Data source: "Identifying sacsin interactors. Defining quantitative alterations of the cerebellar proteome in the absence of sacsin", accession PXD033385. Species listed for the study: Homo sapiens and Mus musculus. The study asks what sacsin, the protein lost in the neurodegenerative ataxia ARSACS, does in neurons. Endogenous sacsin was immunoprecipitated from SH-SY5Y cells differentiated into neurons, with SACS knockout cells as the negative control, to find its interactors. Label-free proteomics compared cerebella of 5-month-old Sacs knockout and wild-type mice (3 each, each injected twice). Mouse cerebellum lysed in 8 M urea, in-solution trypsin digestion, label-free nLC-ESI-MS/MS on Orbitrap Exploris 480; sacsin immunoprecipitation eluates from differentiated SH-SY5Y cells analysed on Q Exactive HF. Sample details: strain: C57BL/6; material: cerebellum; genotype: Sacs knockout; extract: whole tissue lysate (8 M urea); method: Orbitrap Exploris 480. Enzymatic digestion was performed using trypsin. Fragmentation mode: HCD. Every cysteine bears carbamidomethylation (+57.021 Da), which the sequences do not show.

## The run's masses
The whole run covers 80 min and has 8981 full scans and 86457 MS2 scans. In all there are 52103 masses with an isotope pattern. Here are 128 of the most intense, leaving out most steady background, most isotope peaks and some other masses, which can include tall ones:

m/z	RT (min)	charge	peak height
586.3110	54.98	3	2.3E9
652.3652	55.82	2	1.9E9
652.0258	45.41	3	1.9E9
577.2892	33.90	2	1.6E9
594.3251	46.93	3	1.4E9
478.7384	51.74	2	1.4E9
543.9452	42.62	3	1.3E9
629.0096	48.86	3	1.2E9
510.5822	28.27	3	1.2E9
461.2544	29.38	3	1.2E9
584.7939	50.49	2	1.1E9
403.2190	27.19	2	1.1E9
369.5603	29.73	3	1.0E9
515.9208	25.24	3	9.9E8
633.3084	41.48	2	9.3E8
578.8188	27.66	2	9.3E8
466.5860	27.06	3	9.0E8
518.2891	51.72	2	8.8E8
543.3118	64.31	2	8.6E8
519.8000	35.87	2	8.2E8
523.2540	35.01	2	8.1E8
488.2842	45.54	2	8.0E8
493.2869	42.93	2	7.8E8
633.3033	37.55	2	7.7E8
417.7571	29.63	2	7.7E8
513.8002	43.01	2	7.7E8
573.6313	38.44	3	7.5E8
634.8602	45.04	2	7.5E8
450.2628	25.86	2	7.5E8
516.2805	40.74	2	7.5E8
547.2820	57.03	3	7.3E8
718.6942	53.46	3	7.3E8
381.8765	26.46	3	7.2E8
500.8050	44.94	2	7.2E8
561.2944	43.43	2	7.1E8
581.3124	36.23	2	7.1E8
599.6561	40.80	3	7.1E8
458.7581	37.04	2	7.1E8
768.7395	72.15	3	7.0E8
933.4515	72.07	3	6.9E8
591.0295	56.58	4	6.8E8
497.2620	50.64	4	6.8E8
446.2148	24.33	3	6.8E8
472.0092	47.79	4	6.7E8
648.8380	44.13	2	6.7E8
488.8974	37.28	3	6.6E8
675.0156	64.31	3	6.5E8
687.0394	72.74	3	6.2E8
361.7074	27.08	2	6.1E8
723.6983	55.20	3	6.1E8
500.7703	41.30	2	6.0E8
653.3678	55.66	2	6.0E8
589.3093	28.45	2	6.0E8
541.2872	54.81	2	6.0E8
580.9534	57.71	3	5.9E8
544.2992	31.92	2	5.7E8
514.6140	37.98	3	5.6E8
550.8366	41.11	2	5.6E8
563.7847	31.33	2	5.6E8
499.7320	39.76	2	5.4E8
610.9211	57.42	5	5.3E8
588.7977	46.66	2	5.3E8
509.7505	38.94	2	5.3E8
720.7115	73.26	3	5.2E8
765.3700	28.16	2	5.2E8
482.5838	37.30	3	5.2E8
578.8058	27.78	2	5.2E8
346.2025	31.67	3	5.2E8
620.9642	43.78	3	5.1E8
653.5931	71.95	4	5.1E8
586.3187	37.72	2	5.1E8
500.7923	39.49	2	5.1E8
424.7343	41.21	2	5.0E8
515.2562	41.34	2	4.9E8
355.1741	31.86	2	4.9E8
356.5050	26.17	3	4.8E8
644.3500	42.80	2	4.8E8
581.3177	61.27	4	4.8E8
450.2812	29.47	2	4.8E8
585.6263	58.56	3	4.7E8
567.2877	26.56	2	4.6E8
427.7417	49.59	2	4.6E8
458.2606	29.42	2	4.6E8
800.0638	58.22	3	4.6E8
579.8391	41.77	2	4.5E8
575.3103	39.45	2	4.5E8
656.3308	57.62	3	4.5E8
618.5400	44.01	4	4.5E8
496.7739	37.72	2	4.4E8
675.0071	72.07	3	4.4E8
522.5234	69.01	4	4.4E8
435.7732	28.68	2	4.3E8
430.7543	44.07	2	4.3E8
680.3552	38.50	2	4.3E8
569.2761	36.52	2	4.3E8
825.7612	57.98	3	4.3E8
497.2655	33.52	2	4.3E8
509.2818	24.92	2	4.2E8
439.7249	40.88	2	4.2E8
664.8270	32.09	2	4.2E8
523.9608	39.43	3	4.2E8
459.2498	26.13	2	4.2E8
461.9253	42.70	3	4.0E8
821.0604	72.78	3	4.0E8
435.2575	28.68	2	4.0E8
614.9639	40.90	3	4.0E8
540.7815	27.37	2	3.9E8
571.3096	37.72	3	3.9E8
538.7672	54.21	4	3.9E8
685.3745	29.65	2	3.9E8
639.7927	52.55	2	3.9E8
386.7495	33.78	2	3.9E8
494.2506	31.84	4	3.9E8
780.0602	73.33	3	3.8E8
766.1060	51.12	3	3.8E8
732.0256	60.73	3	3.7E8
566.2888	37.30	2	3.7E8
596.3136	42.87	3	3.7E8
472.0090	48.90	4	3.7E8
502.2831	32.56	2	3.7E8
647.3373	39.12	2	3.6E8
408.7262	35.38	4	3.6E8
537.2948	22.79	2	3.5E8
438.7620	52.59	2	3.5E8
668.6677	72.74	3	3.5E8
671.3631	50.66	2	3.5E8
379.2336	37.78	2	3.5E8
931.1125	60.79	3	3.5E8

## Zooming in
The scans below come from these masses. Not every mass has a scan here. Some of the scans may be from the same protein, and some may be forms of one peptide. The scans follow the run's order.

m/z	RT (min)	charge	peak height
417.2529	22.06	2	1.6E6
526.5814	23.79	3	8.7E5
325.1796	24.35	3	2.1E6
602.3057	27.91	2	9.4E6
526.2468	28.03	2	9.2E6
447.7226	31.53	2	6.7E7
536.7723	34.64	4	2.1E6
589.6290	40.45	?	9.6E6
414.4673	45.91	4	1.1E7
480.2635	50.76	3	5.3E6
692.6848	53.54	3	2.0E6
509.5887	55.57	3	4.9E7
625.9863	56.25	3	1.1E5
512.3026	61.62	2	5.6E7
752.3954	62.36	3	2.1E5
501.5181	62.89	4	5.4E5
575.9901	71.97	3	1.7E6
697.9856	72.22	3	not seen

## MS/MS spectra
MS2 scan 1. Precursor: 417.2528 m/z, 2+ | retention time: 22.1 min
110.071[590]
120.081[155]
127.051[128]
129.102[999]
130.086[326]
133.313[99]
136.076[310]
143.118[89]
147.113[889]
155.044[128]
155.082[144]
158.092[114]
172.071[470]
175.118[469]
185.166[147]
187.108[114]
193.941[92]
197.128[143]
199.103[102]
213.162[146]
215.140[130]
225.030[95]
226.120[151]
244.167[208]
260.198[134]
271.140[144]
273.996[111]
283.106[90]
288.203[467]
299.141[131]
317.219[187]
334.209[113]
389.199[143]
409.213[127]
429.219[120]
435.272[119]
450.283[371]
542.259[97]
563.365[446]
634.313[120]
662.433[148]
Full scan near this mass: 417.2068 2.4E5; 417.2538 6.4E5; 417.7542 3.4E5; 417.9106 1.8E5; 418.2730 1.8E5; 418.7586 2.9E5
Interpreted peaks: 120.081 = immonium F; 129.102 = y1-18; 130.086 = y1-17; 147.113 = y1; 155.044 = b2-17; 172.071 = b2; 260.198 = y2; 271.140 = b3; 563.365 = y4; 662.433 = y5
Candidate: NGVRFLK (80%)

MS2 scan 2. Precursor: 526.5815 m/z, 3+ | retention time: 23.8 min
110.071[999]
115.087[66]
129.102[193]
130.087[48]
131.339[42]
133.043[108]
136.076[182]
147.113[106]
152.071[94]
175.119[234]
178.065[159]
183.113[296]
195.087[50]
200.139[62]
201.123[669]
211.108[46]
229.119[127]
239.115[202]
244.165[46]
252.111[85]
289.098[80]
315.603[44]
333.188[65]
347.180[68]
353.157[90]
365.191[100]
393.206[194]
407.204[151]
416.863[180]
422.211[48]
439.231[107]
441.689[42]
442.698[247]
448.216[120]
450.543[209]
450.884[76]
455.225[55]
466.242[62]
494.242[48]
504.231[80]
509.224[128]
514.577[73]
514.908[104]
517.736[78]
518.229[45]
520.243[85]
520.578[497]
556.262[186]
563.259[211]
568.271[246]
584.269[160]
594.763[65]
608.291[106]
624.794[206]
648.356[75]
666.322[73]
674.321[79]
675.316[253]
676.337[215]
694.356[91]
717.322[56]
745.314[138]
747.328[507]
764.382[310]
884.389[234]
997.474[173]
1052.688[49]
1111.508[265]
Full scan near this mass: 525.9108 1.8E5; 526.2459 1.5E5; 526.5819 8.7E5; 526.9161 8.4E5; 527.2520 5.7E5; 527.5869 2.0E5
Interpreted peaks: no ion series assigned
Candidate: unassigned

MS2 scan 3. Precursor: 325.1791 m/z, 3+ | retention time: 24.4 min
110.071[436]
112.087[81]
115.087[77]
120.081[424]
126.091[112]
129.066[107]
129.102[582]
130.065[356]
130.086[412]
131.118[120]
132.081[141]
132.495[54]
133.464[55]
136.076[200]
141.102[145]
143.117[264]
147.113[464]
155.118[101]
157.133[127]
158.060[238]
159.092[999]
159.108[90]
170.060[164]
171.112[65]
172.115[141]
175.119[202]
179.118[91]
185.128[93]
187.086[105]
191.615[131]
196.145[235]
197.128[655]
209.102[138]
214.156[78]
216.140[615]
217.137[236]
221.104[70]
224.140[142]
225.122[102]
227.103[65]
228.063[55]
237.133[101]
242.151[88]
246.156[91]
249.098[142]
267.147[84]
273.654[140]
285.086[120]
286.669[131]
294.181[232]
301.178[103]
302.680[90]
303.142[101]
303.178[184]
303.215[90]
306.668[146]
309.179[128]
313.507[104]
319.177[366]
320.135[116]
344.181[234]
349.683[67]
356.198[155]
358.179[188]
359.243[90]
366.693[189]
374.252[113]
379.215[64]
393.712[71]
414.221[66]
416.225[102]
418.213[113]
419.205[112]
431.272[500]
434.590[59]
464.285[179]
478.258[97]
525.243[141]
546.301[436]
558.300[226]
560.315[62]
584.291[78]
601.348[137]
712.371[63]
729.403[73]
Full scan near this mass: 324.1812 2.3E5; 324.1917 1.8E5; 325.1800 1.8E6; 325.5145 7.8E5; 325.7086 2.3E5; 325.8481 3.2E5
Interpreted peaks: 112.087 = immonium R-17; 129.102 = y1-18; 130.086 = y1-17; 147.113 = y1; 159.092 = immonium W; 179.118 = y3-17^2; 214.156 = a2; 216.140 = y4^2; 224.140 = b2-18; 225.122 = b2-17; 242.151 = b2; 273.654 = y5^2; 303.215 = y2; 319.177 = parent-18^3; 358.179 = y6-17^2; 366.693 = y6^2; 374.252 = y3; 431.272 = y4; 525.243 = b4-18; 546.301 = y5
Candidate: QLWDGARK (99%)

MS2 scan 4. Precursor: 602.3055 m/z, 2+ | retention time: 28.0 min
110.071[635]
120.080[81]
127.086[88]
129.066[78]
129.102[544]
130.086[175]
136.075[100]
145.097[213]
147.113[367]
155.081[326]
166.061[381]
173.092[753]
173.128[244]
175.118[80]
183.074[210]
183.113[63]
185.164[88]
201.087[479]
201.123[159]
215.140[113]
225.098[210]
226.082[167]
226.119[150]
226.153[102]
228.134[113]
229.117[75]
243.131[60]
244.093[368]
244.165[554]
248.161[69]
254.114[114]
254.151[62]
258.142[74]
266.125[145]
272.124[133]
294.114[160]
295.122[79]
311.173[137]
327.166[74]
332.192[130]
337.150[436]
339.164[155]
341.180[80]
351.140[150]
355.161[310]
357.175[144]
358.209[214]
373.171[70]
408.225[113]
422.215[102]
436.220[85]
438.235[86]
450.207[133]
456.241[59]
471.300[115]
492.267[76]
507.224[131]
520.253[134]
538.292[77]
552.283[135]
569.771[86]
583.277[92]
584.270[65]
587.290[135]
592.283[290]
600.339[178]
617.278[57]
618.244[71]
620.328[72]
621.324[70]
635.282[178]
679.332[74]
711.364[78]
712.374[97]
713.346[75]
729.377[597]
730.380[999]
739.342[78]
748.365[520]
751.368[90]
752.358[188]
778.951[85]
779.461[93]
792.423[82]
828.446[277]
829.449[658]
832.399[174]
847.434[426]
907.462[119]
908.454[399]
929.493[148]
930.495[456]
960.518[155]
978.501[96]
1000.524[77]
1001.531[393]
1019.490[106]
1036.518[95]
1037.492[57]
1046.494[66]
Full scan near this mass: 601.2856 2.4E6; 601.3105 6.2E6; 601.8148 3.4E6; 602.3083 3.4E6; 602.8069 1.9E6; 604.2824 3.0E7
Interpreted peaks: 129.102 = y1-18; 130.086 = y1-17; 147.113 = y1; 201.123 = y2-17; 226.082 = b2-18; 244.093 = b2; 339.164 = b3-18; 357.175 = b3; 438.235 = b4-18; 456.241 = b4; 507.224 = y4; 617.278 = y5-18; 635.282 = y5; 748.365 = y6; 847.434 = y7; 960.518 = y8
Candidate: ENIVIQCEAK (99%)
Likely co-fragmented peptide: EAATVEELNPK, charge 2, m/z 600.81; its peaks: 201.087 = b2; 244.165 = y2; 272.124 = b3; 358.209 = y3; 373.171 = b4; 600.339 = y5; 729.377 = y6; 828.446 = y7; 929.493 = y8

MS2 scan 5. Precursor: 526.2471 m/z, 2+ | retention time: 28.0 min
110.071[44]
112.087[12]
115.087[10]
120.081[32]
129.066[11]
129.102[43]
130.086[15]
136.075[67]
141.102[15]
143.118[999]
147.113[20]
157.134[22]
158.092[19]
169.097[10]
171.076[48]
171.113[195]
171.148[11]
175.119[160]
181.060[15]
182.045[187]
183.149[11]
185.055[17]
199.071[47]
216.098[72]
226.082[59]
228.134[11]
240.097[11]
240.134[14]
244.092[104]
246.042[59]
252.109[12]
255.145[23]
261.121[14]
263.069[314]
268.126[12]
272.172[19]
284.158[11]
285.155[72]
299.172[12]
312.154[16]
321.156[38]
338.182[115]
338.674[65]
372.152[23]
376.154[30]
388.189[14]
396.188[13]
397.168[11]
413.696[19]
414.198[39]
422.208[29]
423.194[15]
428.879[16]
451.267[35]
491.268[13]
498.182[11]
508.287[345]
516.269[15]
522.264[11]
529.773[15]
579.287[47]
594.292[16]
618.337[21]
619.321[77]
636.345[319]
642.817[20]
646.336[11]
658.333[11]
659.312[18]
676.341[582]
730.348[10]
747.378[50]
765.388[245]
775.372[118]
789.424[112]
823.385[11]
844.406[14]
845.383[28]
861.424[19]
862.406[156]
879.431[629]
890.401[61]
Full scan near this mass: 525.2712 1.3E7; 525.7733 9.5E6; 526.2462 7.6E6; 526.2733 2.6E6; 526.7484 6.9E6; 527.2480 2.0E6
Interpreted peaks: 112.087 = immonium R-17; 136.075 = immonium Y; 158.092 = y1-17; 175.119 = y1; 199.071 = b2-64; 255.145 = y2-17; 263.069 = b2; 272.172 = y2; 312.154 = b3-64; 338.674 = y6^2; 376.154 = b3; 522.264 = y4; 579.287 = y5; 658.333 = y6-18; 659.312 = y6-17; 676.341 = y6; 789.424 = y7
Candidate: DM[+15.9949]LPGSYPR (99%)
Likely co-fragmented peptide: GINEQGLYR, charge 2, m/z 525.27; its peaks: 171.113 = b2; 285.155 = b3; 338.182 = y2; 414.198 = b4; 451.267 = y3; 508.287 = y4; 636.345 = y5; 765.388 = y6; 879.431 = y7

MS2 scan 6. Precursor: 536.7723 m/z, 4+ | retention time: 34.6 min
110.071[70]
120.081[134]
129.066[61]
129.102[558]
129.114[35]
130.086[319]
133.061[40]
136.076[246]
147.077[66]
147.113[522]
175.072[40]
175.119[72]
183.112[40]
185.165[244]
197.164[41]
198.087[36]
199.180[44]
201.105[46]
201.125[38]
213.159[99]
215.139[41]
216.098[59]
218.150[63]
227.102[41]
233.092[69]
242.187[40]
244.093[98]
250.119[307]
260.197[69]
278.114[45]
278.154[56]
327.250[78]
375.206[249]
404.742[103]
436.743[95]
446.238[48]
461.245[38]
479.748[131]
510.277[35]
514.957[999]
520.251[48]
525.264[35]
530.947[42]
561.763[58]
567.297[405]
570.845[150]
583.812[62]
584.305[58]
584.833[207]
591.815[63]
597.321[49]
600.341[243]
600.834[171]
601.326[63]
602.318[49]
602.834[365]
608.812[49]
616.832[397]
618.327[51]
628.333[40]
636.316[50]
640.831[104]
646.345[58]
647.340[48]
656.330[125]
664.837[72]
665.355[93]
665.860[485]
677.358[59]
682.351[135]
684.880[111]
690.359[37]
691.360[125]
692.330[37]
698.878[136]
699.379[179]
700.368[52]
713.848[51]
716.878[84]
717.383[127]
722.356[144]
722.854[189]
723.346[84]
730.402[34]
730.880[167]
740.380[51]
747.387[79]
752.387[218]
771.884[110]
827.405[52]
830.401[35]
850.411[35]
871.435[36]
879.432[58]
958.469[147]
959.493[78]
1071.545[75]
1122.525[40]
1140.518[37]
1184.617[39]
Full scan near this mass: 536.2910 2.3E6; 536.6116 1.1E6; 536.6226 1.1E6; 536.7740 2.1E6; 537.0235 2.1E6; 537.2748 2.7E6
Interpreted peaks: 110.071 = immonium H; 120.081 = immonium F; 129.102 = y1-18; 129.114 = immonium R; 130.086 = y1-17; 147.113 = y1; 185.165 = a2; 201.125 = y2-17; 213.159 = b2; 218.150 = y2; 479.748 = y8^2; 584.305 = b6-18; 591.815 = y10-18^2; 602.318 = b6; 656.330 = y11-17^2; 664.837 = y11^2; 682.351 = y18^3; 713.848 = y12-17^2; 722.356 = y12^2; 722.854 = y12^2+i; 771.884 = y13^2; 827.405 = y14-17^2; 879.432 = y15^2; 958.469 = y8
Candidate: VISSSQVDQEIGFNRHEAK (98%)

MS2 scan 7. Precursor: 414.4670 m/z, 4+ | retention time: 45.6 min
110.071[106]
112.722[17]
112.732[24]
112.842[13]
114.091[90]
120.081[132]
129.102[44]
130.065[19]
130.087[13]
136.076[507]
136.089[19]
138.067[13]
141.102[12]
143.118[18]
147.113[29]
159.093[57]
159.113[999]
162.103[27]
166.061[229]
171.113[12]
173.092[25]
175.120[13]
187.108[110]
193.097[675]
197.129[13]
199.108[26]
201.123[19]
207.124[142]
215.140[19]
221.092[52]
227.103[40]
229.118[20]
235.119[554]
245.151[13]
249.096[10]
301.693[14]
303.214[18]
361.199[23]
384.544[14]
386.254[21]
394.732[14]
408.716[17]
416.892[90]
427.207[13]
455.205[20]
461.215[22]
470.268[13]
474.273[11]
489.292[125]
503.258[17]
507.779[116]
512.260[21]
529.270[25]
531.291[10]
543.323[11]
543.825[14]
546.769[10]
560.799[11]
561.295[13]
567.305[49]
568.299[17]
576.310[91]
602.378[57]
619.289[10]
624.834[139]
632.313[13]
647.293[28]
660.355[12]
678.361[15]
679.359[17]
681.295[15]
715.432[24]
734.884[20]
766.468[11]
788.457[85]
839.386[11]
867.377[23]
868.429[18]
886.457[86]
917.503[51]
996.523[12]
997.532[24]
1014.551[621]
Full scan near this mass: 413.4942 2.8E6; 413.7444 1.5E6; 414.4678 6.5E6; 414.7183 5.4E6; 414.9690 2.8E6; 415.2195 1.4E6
Interpreted peaks: 110.071 = immonium H; 129.102 = y1-18; 130.087 = y1-17; 136.076 = immonium Y; 147.113 = y1; 159.093 = immonium W; 159.113 = a2; 187.108 = b2; 193.097 = int. GY-28; 199.108 = int. PE-28; 207.124 = int. PH-28; 221.092 = int. GY; 227.103 = int. PE; 235.119 = int. PH; 245.151 = y3^2; 301.693 = y4^2; 303.214 = y2; 384.544 = y8^3; 394.732 = y5^2; 416.892 = y9^3; 455.205 = int. GYPH; 461.215 = int. PHPE; 489.292 = y3; 507.779 = y7^2; 567.305 = y8-18^2; 576.310 = y8^2; 602.378 = y4; 624.834 = y9^2; 647.293 = int. PHPEW; 734.884 = y11^2; 788.457 = y5; 917.503 = y6; 997.532 = y7-17; 1014.551 = y7
Candidate: SVGYPHPEWIWRK (99%)

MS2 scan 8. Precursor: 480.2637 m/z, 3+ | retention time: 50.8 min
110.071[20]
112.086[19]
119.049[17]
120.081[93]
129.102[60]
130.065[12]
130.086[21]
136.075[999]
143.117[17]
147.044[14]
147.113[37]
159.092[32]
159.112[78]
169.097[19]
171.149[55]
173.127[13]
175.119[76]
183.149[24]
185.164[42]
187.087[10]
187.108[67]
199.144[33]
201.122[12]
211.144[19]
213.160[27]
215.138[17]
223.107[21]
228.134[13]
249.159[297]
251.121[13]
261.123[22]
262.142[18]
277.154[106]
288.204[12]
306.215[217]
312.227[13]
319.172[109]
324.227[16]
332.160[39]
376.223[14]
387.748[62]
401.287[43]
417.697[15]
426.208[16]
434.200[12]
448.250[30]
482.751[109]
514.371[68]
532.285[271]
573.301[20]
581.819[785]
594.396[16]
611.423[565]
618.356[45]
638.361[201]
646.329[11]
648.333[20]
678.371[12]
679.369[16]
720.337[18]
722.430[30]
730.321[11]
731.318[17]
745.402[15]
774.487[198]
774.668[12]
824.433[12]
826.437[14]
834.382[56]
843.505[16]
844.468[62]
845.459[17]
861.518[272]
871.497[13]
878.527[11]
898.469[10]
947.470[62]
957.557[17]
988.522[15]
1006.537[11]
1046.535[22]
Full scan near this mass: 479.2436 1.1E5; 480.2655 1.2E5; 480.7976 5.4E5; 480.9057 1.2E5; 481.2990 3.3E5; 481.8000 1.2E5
Interpreted peaks: 112.086 = immonium R-17; 120.081 = immonium F; 136.075 = immonium Y; 171.149 = int. VV-28; 175.119 = y1; 185.164 = int. LV-28; 199.144 = int. VV; 213.160 = int. LV; 228.134 = int. LN; 249.159 = a2; 277.154 = b2; 312.227 = int. LVV; 319.172 = y3; 376.223 = b3; 417.697 = y7-17^2; 426.208 = y7^2; 434.200 = y4; 482.751 = y8^2; 532.285 = y9^2; 573.301 = y10-17^2; 581.819 = y10^2; 638.361 = y11^2; 720.337 = y6-17; 834.382 = y7-17; 947.470 = y8-17; 1046.535 = y9-17
Candidate: YLVVLNFRDSGR (99%)
Likely co-fragmented peptide: VSYPLLIR, charge 2, m/z 480.80; its peaks: 187.108 = b2; 288.204 = y2; 401.287 = y3; 514.371 = y4; 611.423 = y5; 774.487 = y6; 861.518 = y7

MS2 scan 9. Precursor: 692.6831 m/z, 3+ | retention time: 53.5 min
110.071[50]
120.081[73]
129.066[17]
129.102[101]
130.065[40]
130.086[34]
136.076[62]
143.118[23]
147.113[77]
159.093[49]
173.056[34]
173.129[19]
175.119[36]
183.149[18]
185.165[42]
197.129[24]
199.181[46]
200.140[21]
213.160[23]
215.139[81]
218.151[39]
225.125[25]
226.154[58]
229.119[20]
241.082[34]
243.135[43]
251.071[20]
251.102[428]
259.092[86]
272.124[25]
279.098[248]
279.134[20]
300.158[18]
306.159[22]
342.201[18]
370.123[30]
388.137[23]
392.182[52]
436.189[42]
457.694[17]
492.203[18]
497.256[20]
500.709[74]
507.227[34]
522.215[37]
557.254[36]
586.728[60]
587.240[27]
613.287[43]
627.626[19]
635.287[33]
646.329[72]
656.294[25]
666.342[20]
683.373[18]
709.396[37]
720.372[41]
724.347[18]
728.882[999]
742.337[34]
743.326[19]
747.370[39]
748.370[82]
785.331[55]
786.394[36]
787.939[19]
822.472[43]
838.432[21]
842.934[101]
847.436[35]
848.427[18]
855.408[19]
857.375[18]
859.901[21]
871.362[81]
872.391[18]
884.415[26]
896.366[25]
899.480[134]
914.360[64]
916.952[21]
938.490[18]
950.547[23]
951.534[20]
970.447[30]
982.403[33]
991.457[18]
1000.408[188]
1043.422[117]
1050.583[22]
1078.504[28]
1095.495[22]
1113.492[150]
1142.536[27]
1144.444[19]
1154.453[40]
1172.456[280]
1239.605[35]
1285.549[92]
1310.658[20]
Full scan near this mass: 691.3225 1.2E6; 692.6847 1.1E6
Against scan 4, the neutral mass is about 872.43 Da heavier. Shared peaks include scan 4's y1, y4, y5, y6 and y7.
Interpreted peaks: 129.102 = y1-18; 130.086 = y1-17; 136.076 = immonium Y; 147.113 = y1; 185.165 = int. IV-28; 200.140 = y2-18; 213.160 = int. IV; 218.151 = y2; 229.119 = int. ID; 251.102 = a2; 279.098 = b2; 342.201 = int. IID; 392.182 = b3; 507.227 = y4; 635.287 = y5; 709.396 = int. PRENIV; 720.372 = y12-17^2; 728.882 = y12^2; 748.370 = y6; 786.394 = y13^2; 842.934 = y14^2; 847.436 = y7; 899.480 = y15^2
Candidate: DYIIDPRENIVIQCEAK (99%)

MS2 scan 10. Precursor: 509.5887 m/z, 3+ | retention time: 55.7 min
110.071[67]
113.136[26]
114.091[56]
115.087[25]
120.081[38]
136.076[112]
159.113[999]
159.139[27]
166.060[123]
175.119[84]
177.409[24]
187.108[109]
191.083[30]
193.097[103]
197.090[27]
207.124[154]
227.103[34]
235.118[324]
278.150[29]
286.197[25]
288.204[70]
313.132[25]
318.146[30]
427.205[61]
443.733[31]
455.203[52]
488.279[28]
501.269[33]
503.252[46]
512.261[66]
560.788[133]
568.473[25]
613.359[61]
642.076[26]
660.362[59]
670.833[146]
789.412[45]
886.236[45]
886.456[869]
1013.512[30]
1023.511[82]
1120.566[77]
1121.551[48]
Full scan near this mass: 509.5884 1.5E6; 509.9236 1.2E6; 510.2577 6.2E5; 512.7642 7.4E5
Compared with scan 7, this peptide measures about 128.09 Da lighter. The peaks in common include that scan's b2. Shifted by that mass, divided by the ion's charge: scan 7's y2 to 175.119 (y1 here), y5 to 660.362 (y4 here), y6 to 789.412 (y5 here), y7 to 886.456 (y6 here), y7^2 to 443.733 (y6^2 here).
Interpreted peaks: 110.071 = immonium H; 136.076 = immonium Y; 159.113 = a2; 175.119 = y1; 187.108 = b2; 207.124 = int. PH-28; 227.103 = int. PE; 235.118 = int. PH; 318.146 = int. GYP; 443.733 = y6^2; 455.203 = int. GYPH; 503.252 = y7-18^2; 512.261 = y7^2; 560.788 = y8^2; 660.362 = y4; 670.833 = y10^2; 789.412 = y5; 886.456 = y6; 1023.511 = y7; 1120.566 = y8
Candidate: SVGYPHPEWIWR (98%)

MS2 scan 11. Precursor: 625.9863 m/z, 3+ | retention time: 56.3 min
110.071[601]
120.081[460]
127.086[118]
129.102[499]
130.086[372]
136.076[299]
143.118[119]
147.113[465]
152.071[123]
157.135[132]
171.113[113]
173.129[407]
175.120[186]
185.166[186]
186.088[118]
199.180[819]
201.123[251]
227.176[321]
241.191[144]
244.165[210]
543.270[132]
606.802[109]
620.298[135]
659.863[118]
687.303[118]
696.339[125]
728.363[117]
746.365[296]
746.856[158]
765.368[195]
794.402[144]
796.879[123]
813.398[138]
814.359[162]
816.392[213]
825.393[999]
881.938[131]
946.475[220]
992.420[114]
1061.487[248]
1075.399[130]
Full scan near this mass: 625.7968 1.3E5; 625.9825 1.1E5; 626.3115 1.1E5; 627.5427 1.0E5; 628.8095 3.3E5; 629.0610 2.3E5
Interpreted peaks: 129.102 = y1-18; 130.086 = y1-17; 147.113 = y1; 173.129 = int. LS-28; 199.180 = a2; 201.123 = int. LS; 227.176 = b2; 746.365 = y12^2; 816.392 = y14-18^2; 825.393 = y14^2; 881.938 = y15^2; 946.475 = y7
Candidate: LLSATDTLDEAERQWK (90%)

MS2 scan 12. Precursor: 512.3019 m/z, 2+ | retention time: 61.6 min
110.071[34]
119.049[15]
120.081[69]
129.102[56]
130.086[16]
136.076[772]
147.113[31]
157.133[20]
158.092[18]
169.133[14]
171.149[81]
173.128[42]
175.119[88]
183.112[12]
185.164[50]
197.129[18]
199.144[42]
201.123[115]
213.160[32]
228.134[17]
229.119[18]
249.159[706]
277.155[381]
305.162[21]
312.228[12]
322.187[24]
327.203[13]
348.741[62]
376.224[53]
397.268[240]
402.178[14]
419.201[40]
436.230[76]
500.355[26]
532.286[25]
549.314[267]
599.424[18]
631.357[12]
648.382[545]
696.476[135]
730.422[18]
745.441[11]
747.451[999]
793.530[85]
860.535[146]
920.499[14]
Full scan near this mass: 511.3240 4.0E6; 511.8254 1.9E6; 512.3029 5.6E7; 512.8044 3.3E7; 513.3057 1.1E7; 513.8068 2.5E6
Compared with scan 8, the neutral mass is about 415.18 Da lighter. Recurring here: scan 8's b2, b3 and y1.
Interpreted peaks: 120.081 = immonium F; 136.076 = immonium Y; 158.092 = y1-17; 171.149 = int. VV-28; 175.119 = y1; 185.164 = int. LV-28; 199.144 = int. VV; 213.160 = int. LV; 228.134 = int. LN; 249.159 = a2; 277.155 = b2; 305.162 = y2-17; 312.228 = int. LVV; 322.187 = y2; 327.203 = int. VLN; 376.224 = b3; 419.201 = y3-17; 436.230 = y3; 532.286 = y4-17; 549.314 = y4; 631.357 = y5-17; 648.382 = y5; 730.422 = y6-17; 747.451 = y6; 860.535 = y7
Candidate: YLVVLNFR (99%)
Likely co-fragmented peptide: DLPPVLLVR, charge 2, m/z 511.33; its peaks: 229.119 = b2; 500.355 = y4; 599.424 = y5; 696.476 = y6; 793.530 = y7

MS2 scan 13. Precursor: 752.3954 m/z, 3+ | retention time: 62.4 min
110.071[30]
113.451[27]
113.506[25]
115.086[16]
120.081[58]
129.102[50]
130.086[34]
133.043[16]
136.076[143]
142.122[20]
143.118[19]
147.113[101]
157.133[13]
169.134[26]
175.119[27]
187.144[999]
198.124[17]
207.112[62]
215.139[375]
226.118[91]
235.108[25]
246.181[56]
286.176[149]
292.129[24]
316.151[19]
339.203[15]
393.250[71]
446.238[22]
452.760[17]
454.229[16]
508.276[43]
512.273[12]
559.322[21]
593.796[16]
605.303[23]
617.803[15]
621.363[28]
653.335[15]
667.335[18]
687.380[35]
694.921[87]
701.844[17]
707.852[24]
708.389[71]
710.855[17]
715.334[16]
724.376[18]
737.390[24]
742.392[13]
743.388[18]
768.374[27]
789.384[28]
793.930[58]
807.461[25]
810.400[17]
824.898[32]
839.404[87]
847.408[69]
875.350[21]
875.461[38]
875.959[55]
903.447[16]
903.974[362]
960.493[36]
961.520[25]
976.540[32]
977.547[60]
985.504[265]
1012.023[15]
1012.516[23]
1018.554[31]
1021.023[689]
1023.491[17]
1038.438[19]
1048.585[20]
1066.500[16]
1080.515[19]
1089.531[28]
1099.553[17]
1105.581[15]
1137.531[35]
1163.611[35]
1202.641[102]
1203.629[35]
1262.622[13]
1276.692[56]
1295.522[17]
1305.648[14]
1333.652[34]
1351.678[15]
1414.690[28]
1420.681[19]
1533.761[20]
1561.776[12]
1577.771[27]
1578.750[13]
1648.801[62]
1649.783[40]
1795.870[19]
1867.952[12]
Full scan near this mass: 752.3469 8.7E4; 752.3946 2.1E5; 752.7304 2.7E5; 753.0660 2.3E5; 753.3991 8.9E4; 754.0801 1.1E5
Interpreted peaks: 120.081 = immonium F; 129.102 = y1-18; 130.086 = y1-17; 136.076 = immonium Y; 147.113 = y1; 187.144 = a2; 207.112 = int. AY-28; 215.139 = b2; 235.108 = int. AY; 246.181 = y2; 286.176 = b3; 292.129 = int. AYG; 316.151 = int. SLD; 393.250 = y3; 452.760 = y8^2; 508.276 = y4; 512.273 = int. PVSLD; 621.363 = y5; 667.335 = b13-18^2; 708.389 = y6; 737.390 = y14^2; 793.930 = y15^2; 807.461 = y7; 875.461 = y16^2; 875.959 = y16^2+i; 903.974 = y17^2; 985.504 = y18^2; 1012.023 = y19-18^2; 1012.516 = y19-17^2; 1018.554 = y10; 1021.023 = y19^2; 1105.581 = y11; 1202.641 = y12; 1333.652 = b13-18
Candidate: TIAYGYIRDPSGGPVSLDFVK (99%)

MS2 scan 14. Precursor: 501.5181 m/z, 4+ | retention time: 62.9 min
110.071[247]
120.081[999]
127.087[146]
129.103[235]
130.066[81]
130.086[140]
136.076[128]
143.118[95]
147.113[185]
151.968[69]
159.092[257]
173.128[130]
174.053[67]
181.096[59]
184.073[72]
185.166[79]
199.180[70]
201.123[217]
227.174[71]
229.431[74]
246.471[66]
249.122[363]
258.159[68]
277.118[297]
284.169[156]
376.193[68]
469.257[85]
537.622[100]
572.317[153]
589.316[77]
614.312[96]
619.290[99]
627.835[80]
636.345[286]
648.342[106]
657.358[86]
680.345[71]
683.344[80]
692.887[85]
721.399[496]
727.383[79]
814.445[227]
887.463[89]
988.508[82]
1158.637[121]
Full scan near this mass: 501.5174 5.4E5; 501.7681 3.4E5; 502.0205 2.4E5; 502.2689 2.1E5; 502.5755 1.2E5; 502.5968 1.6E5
Interpreted peaks: 110.071 = immonium H; 120.081 = immonium F; 129.103 = y1-18; 130.086 = y1-17; 147.113 = y1; 159.092 = immonium W; 249.122 = a2; 277.118 = b2; 284.169 = y2; 376.193 = b3; 572.317 = y9^2; 619.290 = b5; 627.835 = y10-17^2; 636.345 = y10^2; 692.887 = y11^2; 721.399 = y12^2; 814.445 = y13^2
Candidate: FEVWGLQTRVEQFVHK (99%)

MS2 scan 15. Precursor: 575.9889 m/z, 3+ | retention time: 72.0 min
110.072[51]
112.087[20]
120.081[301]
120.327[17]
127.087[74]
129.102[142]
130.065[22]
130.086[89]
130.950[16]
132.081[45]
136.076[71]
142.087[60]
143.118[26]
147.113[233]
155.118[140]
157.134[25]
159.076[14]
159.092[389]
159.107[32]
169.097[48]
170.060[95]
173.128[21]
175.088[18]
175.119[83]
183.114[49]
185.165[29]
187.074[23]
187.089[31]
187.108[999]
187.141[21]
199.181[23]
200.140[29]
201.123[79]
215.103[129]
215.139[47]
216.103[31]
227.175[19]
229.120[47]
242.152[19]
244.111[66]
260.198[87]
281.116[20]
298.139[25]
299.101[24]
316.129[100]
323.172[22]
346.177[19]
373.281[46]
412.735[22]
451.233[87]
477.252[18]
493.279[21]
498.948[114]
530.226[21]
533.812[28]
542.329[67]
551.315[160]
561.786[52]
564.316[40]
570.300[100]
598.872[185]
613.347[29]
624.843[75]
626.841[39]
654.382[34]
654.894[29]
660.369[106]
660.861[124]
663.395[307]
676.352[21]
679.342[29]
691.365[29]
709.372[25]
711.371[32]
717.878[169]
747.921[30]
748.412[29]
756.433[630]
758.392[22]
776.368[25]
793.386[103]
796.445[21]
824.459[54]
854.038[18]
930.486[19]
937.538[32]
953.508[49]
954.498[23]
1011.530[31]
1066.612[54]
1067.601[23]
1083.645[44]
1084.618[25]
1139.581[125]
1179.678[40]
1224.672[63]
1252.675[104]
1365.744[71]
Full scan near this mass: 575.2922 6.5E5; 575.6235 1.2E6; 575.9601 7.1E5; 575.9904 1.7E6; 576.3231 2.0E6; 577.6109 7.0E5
Interpreted peaks: 112.087 = immonium R-17; 129.102 = y1-18; 130.086 = y1-17; 147.113 = y1; 159.092 = immonium W; 173.128 = int. SL-28; 183.114 = int. SL-18; 187.108 = a2; 199.181 = int. LI-28; 201.123 = int. SL; 215.103 = b2; 227.175 = int. LI; 242.152 = int. LQ; 260.198 = y2; 316.129 = int. WE; 373.281 = y3; 530.226 = b4; 533.812 = y9-17^2; 542.329 = y9^2; 598.872 = y10^2; 654.382 = y11-18^2; 663.395 = y11^2; 747.921 = y12-17^2; 756.433 = y12^2; 1083.645 = y9
Candidate: DVWEIPRESLQLIK (99%)

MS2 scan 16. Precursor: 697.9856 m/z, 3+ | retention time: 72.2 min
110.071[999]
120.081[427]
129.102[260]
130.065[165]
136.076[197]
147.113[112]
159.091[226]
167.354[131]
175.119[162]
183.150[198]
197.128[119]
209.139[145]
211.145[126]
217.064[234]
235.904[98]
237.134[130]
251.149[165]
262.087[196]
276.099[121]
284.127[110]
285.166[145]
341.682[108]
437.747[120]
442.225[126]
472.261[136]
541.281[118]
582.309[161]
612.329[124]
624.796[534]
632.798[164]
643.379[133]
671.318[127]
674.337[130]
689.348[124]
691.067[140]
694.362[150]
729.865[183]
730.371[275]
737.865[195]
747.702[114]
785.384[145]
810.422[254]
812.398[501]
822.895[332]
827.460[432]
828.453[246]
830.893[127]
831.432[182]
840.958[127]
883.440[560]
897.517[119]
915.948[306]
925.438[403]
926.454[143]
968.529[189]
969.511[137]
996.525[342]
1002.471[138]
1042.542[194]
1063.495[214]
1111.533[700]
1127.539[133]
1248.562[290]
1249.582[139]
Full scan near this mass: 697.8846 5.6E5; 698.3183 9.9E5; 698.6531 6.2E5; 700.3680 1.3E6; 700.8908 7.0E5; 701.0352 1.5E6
Interpreted peaks: 110.071 = immonium H; 136.076 = immonium Y; 159.091 = immonium W; 175.119 = y1; 262.087 = b2; 284.127 = int. GEP; 582.309 = y4; 624.796 = y9^2; 729.865 = y11^2; 730.371 = y11^2+i; 785.384 = y12-18^2; 810.422 = y6; 822.895 = y13^2; 915.948 = y14^2; 925.438 = y7; 1111.533 = y8; 1248.562 = y9
Candidate: M[+15.9949]NWGEPIHWDLDMYIR (99%)

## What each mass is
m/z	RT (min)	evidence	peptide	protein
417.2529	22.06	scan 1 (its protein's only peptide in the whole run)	NGVRFLK (uncertain)	CEP126, if the peptide is right (rests on one peptide)
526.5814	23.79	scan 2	unknown	-
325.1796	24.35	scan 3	QLWDGARK	Nptn
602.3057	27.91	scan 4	ENIVIQCEAK	Nrcam
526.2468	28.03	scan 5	DM[+15.9949]LPGSYPR	Ndufb8
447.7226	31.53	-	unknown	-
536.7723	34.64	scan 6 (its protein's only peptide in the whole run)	VISSSQVDQEIGFNRHEAK	Pja2 (rests on one peptide)
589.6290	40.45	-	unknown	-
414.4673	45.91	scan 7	SVGYPHPEWIWRK	Nptn
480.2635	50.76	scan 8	YLVVLNFRDSGR	Slc3a2
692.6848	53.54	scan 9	DYIIDPRENIVIQCEAK	Nrcam
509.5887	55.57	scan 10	SVGYPHPEWIWR	Nptn
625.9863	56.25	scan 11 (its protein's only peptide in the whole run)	LLSATDTLDEAERQWK	Ache (rests on one peptide)
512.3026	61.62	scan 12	YLVVLNFR	Slc3a2
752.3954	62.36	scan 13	TIAYGYIRDPSGGPVSLDFVK	Sardh
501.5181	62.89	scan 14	FEVWGLQTRVEQFVHK	Pitpnc1
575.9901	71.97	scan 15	DVWEIPRESLQLIK	Fyn
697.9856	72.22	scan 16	M[+15.9949]NWGEPIHWDLDMYIR	Ndufb8

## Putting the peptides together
- Scans 3, 7 and 10: 3 peptides of Neuroplastin (Nptn, P97300). These scans cover residues 77-84 and 260-272 of its 397 residues.
- Scans 4 and 9: 2 peptides of Neuronal cell adhesion molecule (Nrcam, Q810U4). These scans cover residues 49-65 of its 1256 residues.
- Scans 5 and 16: 2 peptides of NADH dehydrogenase [ubiquinone] 1 beta subcomplex subunit 8, mitochondrial (Ndufb8, Q9D6J5). These scans cover residues 35-43 and 99-114 of its 186 residues.
- Scans 8 and 12: 2 peptides of Amino acid transporter heavy chain SLC3A2 (Slc3a2, P10852). These scans cover residues 456-467 of its 526 residues.